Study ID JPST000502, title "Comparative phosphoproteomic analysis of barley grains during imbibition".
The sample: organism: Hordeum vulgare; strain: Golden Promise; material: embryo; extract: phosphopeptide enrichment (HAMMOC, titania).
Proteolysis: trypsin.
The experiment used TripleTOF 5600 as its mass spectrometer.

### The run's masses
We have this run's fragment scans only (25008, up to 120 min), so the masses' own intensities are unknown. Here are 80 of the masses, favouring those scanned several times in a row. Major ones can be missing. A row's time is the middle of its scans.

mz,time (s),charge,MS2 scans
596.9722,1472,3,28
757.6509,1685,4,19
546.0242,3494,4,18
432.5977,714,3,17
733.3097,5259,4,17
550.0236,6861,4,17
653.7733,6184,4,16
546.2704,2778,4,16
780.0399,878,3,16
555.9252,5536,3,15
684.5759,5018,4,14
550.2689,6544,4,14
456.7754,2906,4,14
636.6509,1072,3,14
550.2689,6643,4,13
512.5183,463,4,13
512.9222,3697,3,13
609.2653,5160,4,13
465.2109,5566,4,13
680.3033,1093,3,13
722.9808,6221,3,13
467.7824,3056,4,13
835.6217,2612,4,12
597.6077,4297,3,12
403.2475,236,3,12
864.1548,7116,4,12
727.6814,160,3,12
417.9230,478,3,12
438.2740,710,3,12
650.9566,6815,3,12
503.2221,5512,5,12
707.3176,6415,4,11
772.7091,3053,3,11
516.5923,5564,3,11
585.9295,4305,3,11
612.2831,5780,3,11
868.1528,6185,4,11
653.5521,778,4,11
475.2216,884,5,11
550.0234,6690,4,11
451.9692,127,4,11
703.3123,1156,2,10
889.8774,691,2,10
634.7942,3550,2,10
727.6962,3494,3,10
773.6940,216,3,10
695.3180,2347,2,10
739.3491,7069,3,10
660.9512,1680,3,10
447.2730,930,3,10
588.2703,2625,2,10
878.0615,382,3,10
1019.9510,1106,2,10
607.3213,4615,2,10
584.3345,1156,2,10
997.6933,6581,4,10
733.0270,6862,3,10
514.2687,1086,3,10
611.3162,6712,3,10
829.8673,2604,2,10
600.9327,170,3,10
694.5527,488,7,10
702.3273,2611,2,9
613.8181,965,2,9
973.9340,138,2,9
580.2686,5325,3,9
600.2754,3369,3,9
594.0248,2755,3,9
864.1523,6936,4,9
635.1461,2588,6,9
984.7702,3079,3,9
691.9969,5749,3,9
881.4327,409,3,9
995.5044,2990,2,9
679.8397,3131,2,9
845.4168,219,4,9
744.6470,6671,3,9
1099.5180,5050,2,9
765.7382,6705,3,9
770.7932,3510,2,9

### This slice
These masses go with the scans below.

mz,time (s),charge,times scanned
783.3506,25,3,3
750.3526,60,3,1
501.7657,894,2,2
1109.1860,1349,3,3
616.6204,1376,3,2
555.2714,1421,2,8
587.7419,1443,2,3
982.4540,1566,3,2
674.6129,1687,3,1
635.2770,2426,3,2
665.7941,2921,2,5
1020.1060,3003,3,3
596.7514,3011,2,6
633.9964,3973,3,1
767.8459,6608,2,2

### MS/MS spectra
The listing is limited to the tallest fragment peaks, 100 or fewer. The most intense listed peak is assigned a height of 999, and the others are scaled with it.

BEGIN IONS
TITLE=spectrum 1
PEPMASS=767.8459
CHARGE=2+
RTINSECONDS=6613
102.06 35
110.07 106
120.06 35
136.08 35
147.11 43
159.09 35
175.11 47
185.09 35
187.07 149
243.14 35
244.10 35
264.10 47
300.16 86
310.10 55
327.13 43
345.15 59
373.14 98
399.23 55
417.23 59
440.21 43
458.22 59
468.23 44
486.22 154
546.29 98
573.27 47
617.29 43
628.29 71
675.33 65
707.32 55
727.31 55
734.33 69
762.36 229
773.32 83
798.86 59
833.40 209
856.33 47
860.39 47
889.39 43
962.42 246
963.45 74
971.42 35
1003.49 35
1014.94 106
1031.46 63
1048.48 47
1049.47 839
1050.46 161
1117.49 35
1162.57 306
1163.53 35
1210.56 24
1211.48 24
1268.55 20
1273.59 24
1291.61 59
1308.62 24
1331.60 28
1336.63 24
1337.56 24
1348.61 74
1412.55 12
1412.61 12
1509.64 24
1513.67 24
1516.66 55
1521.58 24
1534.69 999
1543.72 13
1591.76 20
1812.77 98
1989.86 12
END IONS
Ions assigned: imm E at 102.06, b2 at 187.07, GEI internal at 300.16, b4 at 373.14, b5 at 486.22, y4 at 546.29, y10-NH3 2+ at 573.27, y5 at 675.33, y6 at 762.36, b8 at 773.32, y7 at 833.40, y8 at 962.42, y9-H2O at 1031.46, y9 at 1049.47, y10 at 1162.57, y11-H2O at 1273.59, y11 at 1291.61, y12-NH3 at 1331.60, y12 at 1348.61, parent at 1534.69
Proposed peptide: GEGEISEASEEQ[+0.9840]IR, probability 95%

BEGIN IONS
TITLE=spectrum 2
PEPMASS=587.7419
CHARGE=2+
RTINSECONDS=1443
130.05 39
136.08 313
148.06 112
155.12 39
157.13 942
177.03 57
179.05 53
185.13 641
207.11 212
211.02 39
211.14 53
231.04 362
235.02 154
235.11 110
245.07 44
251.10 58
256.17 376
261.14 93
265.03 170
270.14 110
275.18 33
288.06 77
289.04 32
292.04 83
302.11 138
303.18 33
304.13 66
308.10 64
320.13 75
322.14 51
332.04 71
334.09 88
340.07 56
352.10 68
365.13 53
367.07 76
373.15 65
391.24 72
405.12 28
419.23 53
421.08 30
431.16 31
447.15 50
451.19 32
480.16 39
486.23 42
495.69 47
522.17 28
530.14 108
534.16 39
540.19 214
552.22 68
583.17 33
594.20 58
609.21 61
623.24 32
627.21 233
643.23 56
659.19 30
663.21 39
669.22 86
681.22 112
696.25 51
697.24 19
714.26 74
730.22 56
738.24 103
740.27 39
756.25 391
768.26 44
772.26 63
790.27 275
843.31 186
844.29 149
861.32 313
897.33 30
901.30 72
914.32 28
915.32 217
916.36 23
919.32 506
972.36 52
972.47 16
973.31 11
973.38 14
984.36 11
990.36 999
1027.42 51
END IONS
Ions assigned: y1-H2O at 130.05, imm Y at 136.08, y1 at 148.06, a2 at 157.13, b2 at 185.13, AY-CO internal at 207.11, AY internal at 235.11, b3 at 256.17, y2 at 261.14, b4 at 419.23, y3 at 669.22, AYSC[+305.0682] internal at 730.22, y4-H2O at 738.24, y4 at 756.25, YSC[+305.0682]L internal at 772.26, y5-H2O at 901.30, b6 at 914.32, y5 at 919.32, y6-H2O at 972.36, y6 at 990.36, b7 at 1027.42
Proposed peptide: ALAYSC[+305.0682]LE, probability 90%

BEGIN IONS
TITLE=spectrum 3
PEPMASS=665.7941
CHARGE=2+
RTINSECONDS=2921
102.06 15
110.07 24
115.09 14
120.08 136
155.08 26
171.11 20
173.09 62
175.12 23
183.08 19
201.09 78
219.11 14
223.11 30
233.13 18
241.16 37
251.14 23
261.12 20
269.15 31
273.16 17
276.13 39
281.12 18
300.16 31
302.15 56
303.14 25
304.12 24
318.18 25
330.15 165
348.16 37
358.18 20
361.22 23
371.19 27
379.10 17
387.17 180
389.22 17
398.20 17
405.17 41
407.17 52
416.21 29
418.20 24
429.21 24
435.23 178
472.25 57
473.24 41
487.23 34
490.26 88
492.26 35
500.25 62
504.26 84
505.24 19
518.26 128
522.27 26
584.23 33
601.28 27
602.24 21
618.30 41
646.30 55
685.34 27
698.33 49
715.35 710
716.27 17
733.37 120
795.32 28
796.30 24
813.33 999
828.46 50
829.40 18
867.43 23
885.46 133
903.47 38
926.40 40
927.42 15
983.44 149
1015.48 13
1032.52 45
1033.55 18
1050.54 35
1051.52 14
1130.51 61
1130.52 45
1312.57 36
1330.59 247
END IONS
Ions assigned: a1 at 102.06, imm F at 120.08, GL internal at 171.11, a2 at 173.09, y1 at 175.12, b2-H2O at 183.08, b2 at 201.09, PY internal at 261.12, b3-H2O at 330.15, b3 at 348.16, y6-H3PO4 2+ at 358.18, PNS[+79.9663] internal at 379.10, b4-H2O at 387.17, AFGL internal at 389.22, b4 at 405.17, y6 2+ at 407.17, y3-NH3 at 418.20, y3 at 435.23, a5 at 490.26, b5-H2O at 500.25, y4-H3PO4 at 504.26, b5 at 518.26, y4-H2O at 584.23, y10 2+ at 601.28, y4 at 602.24, y5-H3PO4 at 618.30, y6-H3PO4 at 715.35, y5 at 716.27, y6-H2O at 795.32, y6-NH3 at 796.30, y6 at 813.33, y8-H3PO4 at 885.46, y7 at 926.40, y8 at 983.44, y9-H3PO4 at 1032.52, y9 at 1130.51, parent at 1330.59
Proposed peptide: EAFGLPNS[+79.9663]PYR, probability 99%

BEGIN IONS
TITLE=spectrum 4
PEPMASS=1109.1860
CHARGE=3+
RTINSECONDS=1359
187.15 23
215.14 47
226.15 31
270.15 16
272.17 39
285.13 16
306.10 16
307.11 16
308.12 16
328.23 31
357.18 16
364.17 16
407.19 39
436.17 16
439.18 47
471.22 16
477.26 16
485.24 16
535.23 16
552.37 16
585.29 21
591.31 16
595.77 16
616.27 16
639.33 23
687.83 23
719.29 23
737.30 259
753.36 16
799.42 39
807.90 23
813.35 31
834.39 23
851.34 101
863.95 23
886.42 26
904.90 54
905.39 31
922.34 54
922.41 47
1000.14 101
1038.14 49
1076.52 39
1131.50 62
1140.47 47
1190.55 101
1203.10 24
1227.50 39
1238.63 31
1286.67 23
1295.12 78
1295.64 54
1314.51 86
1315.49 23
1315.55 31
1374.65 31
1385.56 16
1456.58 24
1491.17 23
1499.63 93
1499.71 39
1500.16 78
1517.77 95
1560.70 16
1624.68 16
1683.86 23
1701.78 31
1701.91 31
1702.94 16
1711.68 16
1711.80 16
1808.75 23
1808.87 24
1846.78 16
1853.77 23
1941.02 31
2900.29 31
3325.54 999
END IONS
Ions assigned: a2 at 187.15, b2 at 215.14, y2 at 272.17, b3 at 328.23, PATS internal at 357.18, PPPD internal at 407.19, PAAASS internal at 485.24, y6-H3PO4 at 639.33, y6-H2O at 719.29, y6 at 737.30, y7-H3PO4 at 753.36, b8 at 799.42, y7 at 851.34, y18 2+ at 904.90, parent-H3PO4 3+ at 1076.52, y10 at 1140.47, y11 at 1227.50, b27 2+ at 1295.12, y12 at 1314.51, y13 at 1385.56, y14 at 1456.58, y30-NH3 2+ at 1491.17, b15 at 1517.77, y16 at 1624.68, b17-H2O at 1683.86, y17 at 1711.68, y18 at 1808.75, b20 at 1941.02, y30-H3PO4 at 2900.29, parent at 3325.54
Proposed peptide: TLLPATSDSPKPPPDPSPAAASSAM[+15.9949]ANPSNS[+79.9663]PR, probability 80% or TLLPATSDSPKPPPDPSPAAASSAM[+15.9949]ANPS[+79.9663]NSPR, probability 10%
The fragments leave the site open.

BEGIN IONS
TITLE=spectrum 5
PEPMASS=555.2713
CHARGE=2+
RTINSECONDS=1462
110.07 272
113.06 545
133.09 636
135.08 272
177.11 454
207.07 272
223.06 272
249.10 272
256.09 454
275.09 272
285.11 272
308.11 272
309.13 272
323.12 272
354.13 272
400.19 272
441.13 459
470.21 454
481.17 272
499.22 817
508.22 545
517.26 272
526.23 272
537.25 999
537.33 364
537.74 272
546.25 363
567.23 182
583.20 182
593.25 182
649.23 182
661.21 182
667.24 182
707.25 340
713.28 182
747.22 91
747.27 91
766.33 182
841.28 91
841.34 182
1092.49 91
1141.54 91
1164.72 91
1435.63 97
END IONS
Ions assigned: no assignments
Proposed peptide: unknown

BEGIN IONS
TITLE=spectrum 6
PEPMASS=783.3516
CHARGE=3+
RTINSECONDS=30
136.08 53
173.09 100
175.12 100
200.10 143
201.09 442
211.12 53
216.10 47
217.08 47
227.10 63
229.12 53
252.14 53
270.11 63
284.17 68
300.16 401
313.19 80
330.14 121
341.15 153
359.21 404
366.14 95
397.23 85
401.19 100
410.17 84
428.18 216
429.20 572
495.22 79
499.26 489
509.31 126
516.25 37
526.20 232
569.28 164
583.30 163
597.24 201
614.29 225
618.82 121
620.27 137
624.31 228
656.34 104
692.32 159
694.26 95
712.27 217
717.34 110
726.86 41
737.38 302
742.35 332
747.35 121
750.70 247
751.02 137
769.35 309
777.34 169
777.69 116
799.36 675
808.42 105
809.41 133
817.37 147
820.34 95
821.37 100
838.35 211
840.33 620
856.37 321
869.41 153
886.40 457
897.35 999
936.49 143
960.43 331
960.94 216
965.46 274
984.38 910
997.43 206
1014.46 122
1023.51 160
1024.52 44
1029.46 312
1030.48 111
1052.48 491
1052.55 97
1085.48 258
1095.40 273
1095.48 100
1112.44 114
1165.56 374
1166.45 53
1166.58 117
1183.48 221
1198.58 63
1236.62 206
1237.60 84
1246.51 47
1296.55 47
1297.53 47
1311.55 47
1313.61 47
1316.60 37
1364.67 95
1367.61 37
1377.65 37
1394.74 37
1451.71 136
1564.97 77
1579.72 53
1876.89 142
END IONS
Ions assigned: a2 at 173.09, y1 at 175.12, AQ internal at 200.10, b2 at 201.09, QS internal at 216.10, EP internal at 227.10, EV internal at 229.12, b3 at 300.16, QSGG internal at 330.14, y3 at 359.21, b4 at 429.20, y5-H3PO4 at 499.26, PVIAQ internal at 509.31, y4 at 526.20, y5 at 597.24, y6-H3PO4 at 614.29, y6-H2O at 694.26, y6 at 712.27, y8-H3PO4 at 742.35, parent-H3PO4 3+ at 750.70, b7 at 769.35, parent-H2O 3+ at 777.34, y9-H3PO4 at 799.36, b8-H2O at 838.35, y8 at 840.33, b8 at 856.37, y10-H3PO4 at 886.40, y9 at 897.35, y19 2+ at 960.43, y10 at 984.38, y11-H3PO4 at 1014.46, b10 at 1052.48, y12-H3PO4 at 1085.48, y11-NH3 at 1095.40, y11 at 1112.44, b11 at 1165.56, y12-NH3 at 1166.45, y12 at 1183.48, y13-H3PO4 at 1198.58, b12 at 1236.62, y13 at 1296.55, b13 at 1364.67, b14 at 1451.71, y16 at 1579.72
Proposed peptide: AEVEPDQSPVIAQSGGADAS[+79.9663]PSR, probability 99%

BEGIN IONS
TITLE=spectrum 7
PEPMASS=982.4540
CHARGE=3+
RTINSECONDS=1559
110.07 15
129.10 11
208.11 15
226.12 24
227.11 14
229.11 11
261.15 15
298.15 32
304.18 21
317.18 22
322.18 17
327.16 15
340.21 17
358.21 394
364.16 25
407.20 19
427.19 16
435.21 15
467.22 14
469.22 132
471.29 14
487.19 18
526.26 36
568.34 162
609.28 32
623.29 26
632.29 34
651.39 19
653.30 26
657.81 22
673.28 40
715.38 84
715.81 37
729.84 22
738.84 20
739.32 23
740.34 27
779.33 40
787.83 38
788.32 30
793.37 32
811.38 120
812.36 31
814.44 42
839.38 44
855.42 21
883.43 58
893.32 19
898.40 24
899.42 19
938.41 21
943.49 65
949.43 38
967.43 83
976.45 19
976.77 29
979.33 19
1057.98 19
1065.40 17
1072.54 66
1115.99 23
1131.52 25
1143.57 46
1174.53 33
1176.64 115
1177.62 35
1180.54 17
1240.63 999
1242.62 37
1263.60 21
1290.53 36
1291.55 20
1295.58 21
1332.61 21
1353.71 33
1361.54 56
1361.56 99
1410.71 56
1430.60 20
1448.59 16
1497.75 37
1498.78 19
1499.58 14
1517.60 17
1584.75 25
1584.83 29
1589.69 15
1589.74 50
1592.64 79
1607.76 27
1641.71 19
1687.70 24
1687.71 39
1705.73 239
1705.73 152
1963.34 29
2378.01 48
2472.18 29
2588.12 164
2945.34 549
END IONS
Ions assigned: imm H at 110.07, y1-H2O at 129.10, PQ internal at 226.12, y2 at 261.15, b3 at 322.18, b6 2+ at 327.16, y3 at 358.21, b4 at 469.22, y4 at 471.29, y5 at 568.34, b13-H3PO4 2+ at 632.29, b6 at 653.30, PAEEVM[+15.9949] internal at 673.28, y6 at 715.38, b7 at 740.34, b16-H2O 2+ at 787.83, b16-NH3 2+ at 788.32, b8-H2O at 793.37, b8 at 811.38, y7 at 814.44, y17-H2O 2+ at 883.43, b9 at 898.40, y8 at 943.49, b10-H3PO4 at 967.43, parent-H2O 3+ at 976.45, parent-NH3 3+ at 976.77, b10 at 1065.40, y9 at 1072.54, b22 2+ at 1115.99, y10 at 1143.57, y11 at 1240.63, b13-H3PO4 at 1263.60, b12 at 1290.53, y12 at 1353.71, b13 at 1361.56, y13 at 1410.71, b14-H2O at 1430.60, b14 at 1448.59, y14 at 1497.75, b15-H2O at 1517.60, b16 at 1592.64, b17-H3PO4 at 1607.76, b17-H2O at 1687.71, b17 at 1705.73, b23 at 2378.01, b25 at 2588.12, parent at 2945.34
Proposed peptide: HALM[+15.9949]PSSASS[+79.9663]PQASSGLPAEEVM[+15.9949]PIPNK, probability 95%

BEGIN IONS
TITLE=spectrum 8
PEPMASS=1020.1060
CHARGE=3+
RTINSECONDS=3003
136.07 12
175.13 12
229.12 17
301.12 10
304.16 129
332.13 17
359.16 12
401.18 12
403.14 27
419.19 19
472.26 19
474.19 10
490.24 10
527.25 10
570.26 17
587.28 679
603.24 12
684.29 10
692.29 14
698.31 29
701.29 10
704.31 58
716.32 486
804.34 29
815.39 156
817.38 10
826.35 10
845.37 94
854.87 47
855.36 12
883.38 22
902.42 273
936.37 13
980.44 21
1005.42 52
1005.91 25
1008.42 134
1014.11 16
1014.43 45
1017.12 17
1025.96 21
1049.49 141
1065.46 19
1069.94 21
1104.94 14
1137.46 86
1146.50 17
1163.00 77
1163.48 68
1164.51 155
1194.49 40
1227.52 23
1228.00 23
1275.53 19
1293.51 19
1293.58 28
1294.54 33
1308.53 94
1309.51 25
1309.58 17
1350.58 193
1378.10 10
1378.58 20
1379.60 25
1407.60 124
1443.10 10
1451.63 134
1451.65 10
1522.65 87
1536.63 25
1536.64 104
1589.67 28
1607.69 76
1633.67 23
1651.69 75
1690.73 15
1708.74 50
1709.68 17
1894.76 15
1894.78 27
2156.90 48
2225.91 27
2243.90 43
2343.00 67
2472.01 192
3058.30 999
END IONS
Ions assigned: no assignments
Proposed peptide: no peptide assigned

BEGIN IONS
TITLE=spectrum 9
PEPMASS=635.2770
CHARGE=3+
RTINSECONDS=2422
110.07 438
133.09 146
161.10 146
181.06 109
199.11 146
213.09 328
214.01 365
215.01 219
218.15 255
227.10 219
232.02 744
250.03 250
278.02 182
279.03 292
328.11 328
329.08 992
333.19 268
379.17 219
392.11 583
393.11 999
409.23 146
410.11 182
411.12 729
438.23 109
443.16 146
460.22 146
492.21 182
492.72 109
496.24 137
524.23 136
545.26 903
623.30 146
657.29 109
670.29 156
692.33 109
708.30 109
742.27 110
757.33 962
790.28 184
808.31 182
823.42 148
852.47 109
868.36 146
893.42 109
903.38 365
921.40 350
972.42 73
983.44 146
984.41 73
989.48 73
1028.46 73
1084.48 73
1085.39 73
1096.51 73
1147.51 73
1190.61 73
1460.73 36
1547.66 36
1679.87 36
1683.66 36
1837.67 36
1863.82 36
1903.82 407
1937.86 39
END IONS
Ions assigned: imm H at 110.07, y2 at 218.15, DPD internal at 328.11, y7 2+ at 379.17, b5-H3PO4 at 524.23, y5 at 545.26, b6-H3PO4 at 623.30, y7 at 757.33, b7-H2O at 790.28, b7 at 808.31, b8-H3PO4 at 823.42, y8-H2O at 868.36, b8-H2O at 903.38, b8 at 921.40, y9 at 983.44, y10 at 1096.51, b10 at 1147.51, parent at 1903.82
Proposed peptide: M[+15.9949]GS[+79.9663]LHVSIPEPDPDDAK, probability 90%

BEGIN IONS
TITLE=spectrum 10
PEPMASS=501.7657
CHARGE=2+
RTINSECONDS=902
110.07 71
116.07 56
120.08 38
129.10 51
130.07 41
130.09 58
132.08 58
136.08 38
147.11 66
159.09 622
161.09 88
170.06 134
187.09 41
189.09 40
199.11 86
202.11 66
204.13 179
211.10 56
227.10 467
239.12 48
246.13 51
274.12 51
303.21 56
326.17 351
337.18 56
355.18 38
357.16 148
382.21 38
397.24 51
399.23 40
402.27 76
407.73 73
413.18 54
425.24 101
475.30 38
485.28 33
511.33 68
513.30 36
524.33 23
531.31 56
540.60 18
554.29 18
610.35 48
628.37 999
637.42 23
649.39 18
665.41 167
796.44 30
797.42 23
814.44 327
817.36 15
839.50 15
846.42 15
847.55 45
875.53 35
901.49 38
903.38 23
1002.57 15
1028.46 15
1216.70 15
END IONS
Ions assigned: y1-H2O at 129.10, y1-NH3 at 130.09, y1 at 147.11, imm W at 159.09, a2 at 161.09, b2 at 189.09, PE-CO internal at 199.11, y2 at 204.13, PE internal at 227.10, SW-CO internal at 246.13, SW internal at 274.12, b3-H2O at 357.16, y4 at 402.27, y7 2+ at 407.73, WPE internal at 413.18, PEVV internal at 425.24, y5-H2O at 513.30, y5 at 531.31, y6-H2O at 610.35, y6 at 628.37, y7-H2O at 796.44, y7-NH3 at 797.42, y7 at 814.44, y8 at 901.49
Proposed peptide: TSWPEVVGK, probability 99%

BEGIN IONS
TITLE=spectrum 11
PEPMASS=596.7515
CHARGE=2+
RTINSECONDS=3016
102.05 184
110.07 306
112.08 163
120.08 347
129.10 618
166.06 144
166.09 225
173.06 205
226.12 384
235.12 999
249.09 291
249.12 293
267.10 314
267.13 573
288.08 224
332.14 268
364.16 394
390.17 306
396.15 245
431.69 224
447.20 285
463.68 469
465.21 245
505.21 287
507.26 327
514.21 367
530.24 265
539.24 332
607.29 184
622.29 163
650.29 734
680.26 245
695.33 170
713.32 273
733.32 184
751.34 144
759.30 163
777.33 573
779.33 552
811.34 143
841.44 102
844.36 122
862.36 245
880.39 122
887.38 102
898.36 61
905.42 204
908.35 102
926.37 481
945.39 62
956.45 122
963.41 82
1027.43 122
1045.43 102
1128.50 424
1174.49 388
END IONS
Ions assigned: imm H at 110.07, imm F at 120.08, y1 at 166.09, b2 at 173.06, PH internal at 235.12, y2-H2O at 249.12, y2 at 267.13, b3 at 288.08, PHE internal at 364.16, b7 2+ at 390.17, b8 2+ at 463.68, b9-H2O 2+ at 505.21, b9 2+ at 514.21, y9-H2O 2+ at 530.24, y9 2+ at 539.24, b6 at 650.29, y5 at 680.26, y6-CH4SO at 713.32, a7 at 751.34, y6-H2O at 759.30, y6 at 777.33, b7 at 779.33, y7 at 905.42, b8-H2O at 908.35, b8 at 926.37, y8-CH4SO at 956.45, b9 at 1027.43
Proposed peptide: DGDKPHEM[+15.9949]TF, probability 99%

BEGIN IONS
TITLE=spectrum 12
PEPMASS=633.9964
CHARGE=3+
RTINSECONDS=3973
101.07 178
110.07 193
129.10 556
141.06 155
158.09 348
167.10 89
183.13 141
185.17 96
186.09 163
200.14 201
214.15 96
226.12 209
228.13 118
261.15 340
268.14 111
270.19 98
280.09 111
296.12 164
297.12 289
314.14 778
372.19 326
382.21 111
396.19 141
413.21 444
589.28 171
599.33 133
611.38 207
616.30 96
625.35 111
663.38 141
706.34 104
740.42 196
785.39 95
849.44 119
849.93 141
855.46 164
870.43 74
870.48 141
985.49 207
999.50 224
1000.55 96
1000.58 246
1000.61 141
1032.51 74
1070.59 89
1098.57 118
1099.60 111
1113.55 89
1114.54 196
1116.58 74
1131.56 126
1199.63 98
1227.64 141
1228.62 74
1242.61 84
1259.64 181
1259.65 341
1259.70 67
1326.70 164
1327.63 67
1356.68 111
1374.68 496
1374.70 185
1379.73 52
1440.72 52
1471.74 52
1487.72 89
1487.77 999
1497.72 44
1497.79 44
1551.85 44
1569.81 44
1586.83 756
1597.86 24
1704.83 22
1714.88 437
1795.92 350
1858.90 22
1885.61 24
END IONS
Ions assigned: imm Q at 101.07, y1-H2O at 129.10, a2 at 158.09, b2 at 186.09, QV internal at 228.13, y2 at 261.15, b3-NH3 at 297.12, b3 at 314.14, y3-H2O at 372.19, b4-NH3 at 396.19, b4 at 413.21, b8 at 785.39, y15-NH3 2+ at 849.44, y7-NH3 at 870.48, y8 at 1000.58, y9-NH3 at 1098.57, y11 at 1259.65, y12-H2O at 1356.68, y12 at 1374.68, y13 at 1487.77, y14-NH3 at 1569.81, y14 at 1586.83, y15 at 1714.88
Proposed peptide: NAQVLDGSDIRELVENK, probability 99%

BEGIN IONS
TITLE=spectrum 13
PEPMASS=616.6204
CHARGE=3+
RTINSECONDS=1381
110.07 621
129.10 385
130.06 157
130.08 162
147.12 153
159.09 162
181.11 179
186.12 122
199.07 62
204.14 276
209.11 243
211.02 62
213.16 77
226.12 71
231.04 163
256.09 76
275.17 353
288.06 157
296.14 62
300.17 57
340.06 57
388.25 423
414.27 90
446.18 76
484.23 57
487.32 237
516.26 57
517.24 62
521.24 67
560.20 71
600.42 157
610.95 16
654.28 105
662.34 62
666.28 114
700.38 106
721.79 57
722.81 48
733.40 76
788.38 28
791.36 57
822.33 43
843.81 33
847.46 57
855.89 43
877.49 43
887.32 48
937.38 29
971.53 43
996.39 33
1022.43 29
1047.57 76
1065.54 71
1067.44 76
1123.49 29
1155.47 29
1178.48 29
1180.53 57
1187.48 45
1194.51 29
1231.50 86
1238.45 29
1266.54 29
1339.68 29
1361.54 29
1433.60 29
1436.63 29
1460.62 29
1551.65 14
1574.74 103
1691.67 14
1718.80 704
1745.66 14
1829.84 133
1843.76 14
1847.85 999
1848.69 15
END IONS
Ions assigned: imm H at 110.07, y1-H2O at 129.10, y1-NH3 at 130.08, y1 at 147.12, imm W at 159.09, a2 at 181.11, y2-H2O at 186.12, y2 at 204.14, b2 at 209.11, y3 at 275.17, b3 at 296.14, y4 at 388.25, y5 at 487.32, b5-H2O at 521.24, y6 at 600.42, parent-NH3 3+ at 610.95, b6 at 654.28, b10-H2O 2+ at 721.79, y13 2+ at 855.89, b9 at 1361.54, b10 at 1460.62
Proposed peptide: HASKDDC[+305.0682]WLVIAGK, probability 85% or another sequence or form, probability 15%

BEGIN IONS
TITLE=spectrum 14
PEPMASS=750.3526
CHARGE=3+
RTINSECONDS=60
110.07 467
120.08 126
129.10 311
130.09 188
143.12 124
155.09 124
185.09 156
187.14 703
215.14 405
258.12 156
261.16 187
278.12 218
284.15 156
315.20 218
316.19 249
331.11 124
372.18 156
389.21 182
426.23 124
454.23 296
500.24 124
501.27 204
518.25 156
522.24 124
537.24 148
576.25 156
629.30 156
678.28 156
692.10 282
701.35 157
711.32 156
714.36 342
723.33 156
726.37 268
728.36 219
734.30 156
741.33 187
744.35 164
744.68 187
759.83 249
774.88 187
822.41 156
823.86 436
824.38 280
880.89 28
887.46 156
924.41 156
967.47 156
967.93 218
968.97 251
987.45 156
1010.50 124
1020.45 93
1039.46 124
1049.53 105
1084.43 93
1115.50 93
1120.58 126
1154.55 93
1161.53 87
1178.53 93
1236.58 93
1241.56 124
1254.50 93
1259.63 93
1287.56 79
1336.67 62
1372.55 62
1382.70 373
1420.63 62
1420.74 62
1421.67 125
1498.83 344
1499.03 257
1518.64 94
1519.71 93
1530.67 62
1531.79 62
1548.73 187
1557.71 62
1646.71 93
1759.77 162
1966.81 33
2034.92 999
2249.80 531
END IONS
Ions assigned: y1-H2O at 129.10, y1-NH3 at 130.09, a2 at 187.14, b2 at 215.14, y2 at 261.16, y3 at 389.21, PVEQ internal at 454.23, y4-H2O at 500.24, b14-NH3 2+ at 678.28, parent-H2O 3+ at 744.35, parent-NH3 3+ at 744.68, y13 2+ at 759.83, y15-H3PO4 2+ at 774.88, y15 2+ at 823.86, y19-H3PO4 2+ at 968.97, y9 at 1120.58, y10 at 1287.56, y13 at 1518.64, y15-H3PO4 at 1548.73, y15 at 1646.71, y16 at 1759.77, y19 at 2034.92
Proposed peptide: TITSSLGAGSSS[+79.9663]SRYPVEQNK, probability 55% or TITSSLGAGSSSS[+79.9663]RYPVEQNK, probability 15% or TITSSLGAGSS[+79.9663]SSRYPVEQNK, probability 10% or TITSSLGAGS[+79.9663]SSSRYPVEQNK, probability 10%
The fragments leave the site open.

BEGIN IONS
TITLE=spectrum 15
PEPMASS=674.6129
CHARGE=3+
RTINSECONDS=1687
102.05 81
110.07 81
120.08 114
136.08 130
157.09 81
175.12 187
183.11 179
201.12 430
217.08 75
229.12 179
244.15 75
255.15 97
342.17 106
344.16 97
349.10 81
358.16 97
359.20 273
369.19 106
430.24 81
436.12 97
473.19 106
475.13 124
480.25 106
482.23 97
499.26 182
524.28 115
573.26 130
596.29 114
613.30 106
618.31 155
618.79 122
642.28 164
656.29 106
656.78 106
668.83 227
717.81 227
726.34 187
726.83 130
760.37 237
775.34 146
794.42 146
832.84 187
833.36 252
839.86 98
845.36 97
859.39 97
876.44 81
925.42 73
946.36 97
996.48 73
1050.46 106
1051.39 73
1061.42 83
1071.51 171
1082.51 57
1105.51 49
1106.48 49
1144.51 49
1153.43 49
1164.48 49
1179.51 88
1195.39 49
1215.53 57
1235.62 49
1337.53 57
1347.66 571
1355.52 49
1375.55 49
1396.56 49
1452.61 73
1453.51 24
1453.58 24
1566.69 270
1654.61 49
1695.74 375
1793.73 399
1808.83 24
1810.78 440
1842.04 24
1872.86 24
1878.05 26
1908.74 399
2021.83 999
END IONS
Ions assigned: imm E at 102.05, imm F at 120.08, y1 at 175.12, a2 at 201.12, DT internal at 217.08, b2 at 229.12, y3-NH3 at 342.17, b3 at 358.16, y3 at 359.20, b4 at 473.19, y5-H3PO4 at 499.26, y6-H3PO4 at 613.30, b11 2+ at 656.29, y12-H3PO4 2+ at 668.83, y12 2+ at 717.81, y13-H3PO4 2+ at 726.34, y7-H3PO4 at 760.37, y13 2+ at 775.34, y14 2+ at 832.84, y16-NH3 2+ at 946.36, b10 at 1164.48, y14-H3PO4 at 1566.69, y15-H3PO4 at 1695.74, y15 at 1793.73, y16-H3PO4 at 1810.78, y16 at 1908.74, parent at 2021.83
Proposed peptide: LDEDDTFGRDFNAS[+79.9663]PSR, probability 98%

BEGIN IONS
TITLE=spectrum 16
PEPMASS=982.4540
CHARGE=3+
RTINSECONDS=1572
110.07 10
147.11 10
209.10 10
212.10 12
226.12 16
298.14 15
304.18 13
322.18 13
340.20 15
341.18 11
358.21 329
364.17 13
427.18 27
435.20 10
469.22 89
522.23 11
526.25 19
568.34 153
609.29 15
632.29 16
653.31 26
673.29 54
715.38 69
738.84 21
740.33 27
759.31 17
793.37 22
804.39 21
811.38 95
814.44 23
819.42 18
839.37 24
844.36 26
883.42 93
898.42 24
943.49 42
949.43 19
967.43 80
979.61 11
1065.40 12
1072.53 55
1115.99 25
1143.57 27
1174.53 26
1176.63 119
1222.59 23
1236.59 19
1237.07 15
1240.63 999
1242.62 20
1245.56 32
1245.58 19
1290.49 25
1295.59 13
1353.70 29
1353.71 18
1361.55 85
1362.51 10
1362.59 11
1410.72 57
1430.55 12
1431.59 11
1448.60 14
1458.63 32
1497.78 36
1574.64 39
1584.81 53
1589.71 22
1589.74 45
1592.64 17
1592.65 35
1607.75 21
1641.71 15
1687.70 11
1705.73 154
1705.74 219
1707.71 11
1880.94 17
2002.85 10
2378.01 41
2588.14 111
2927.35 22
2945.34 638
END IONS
Same precursor as scan 7 and at about the same time. Shared peaks include that scan's y7, y8, y9, y10, y11, y12, y13 and y14.
Ions assigned: imm H at 110.07, y1 at 147.11, b2 at 209.10, PN internal at 212.10, PQ internal at 226.12, PAE internal at 298.14, b3-H2O at 304.18, b3 at 322.18, y3-NH3 at 341.18, y3 at 358.21, b4 at 469.22, PAEEV internal at 526.25, y5 at 568.34, b13-H3PO4 2+ at 632.29, b6 at 653.31, PAEEVM[+15.9949] internal at 673.29, y6 at 715.38, b7 at 740.33, b15-H2O 2+ at 759.31, b8-H2O at 793.37, b17-H3PO4 2+ at 804.39, b8 at 811.38, y7 at 814.44, y16-H2O 2+ at 819.42, b17-H2O 2+ at 844.36, b9 at 898.42, y8 at 943.49, b10-H3PO4 at 967.43, b10 at 1065.40, y9 at 1072.53, b22 2+ at 1115.99, y10 at 1143.57, y11-CH4SO at 1176.63, y11 at 1240.63, b25-H3PO4 2+ at 1245.58, y12 at 1353.71, b13 at 1361.55, y13 at 1410.72, b14-H2O at 1430.55, b14-NH3 at 1431.59, b14 at 1448.60, y14 at 1497.78, b16-H2O at 1574.64, y15 at 1584.81, b16 at 1592.64, b17-H3PO4 at 1607.75, b17-H2O at 1687.70, b17 at 1705.73, y18 at 1880.94, b20 at 2002.85, b23 at 2378.01, b25 at 2588.14, parent at 2945.34
Proposed peptide: HALM[+15.9949]PSSASS[+79.9663]PQASSGLPAEEVM[+15.9949]PIPNK, probability 95% or HALM[+15.9949]PSSAS[+79.9663]SPQASSGLPAEEVM[+15.9949]PIPNK, probability 5%
The fragments leave the site open.

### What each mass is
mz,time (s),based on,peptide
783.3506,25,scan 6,AEVEPDQSPVIAQSGGADAS[+79.9663]PSR
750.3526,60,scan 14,TITSSLGAGSSS[+79.9663]SRYPVEQNK (site uncertain)
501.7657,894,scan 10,TSWPEVVGK
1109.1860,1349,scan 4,TLLPATSDSPKPPPDPSPAAASSAM[+15.9949]ANPSNS[+79.9663]PR (site uncertain)
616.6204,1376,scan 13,HASKDDC[+305.0682]WLVIAGK
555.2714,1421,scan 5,not assigned
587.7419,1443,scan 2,ALAYSC[+305.0682]LE
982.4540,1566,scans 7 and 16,HALM[+15.9949]PSSASS[+79.9663]PQASSGLPAEEVM[+15.9949]PIPNK
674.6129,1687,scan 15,LDEDDTFGRDFNAS[+79.9663]PSR
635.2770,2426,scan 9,M[+15.9949]GS[+79.9663]LHVSIPEPDPDDAK
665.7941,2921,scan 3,EAFGLPNS[+79.9663]PYR
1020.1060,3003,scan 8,not assigned
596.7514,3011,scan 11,DGDKPHEM[+15.9949]TF
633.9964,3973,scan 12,NAQVLDGSDIRELVENK
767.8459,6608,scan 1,GEGEISEASEEQ[+0.9840]IR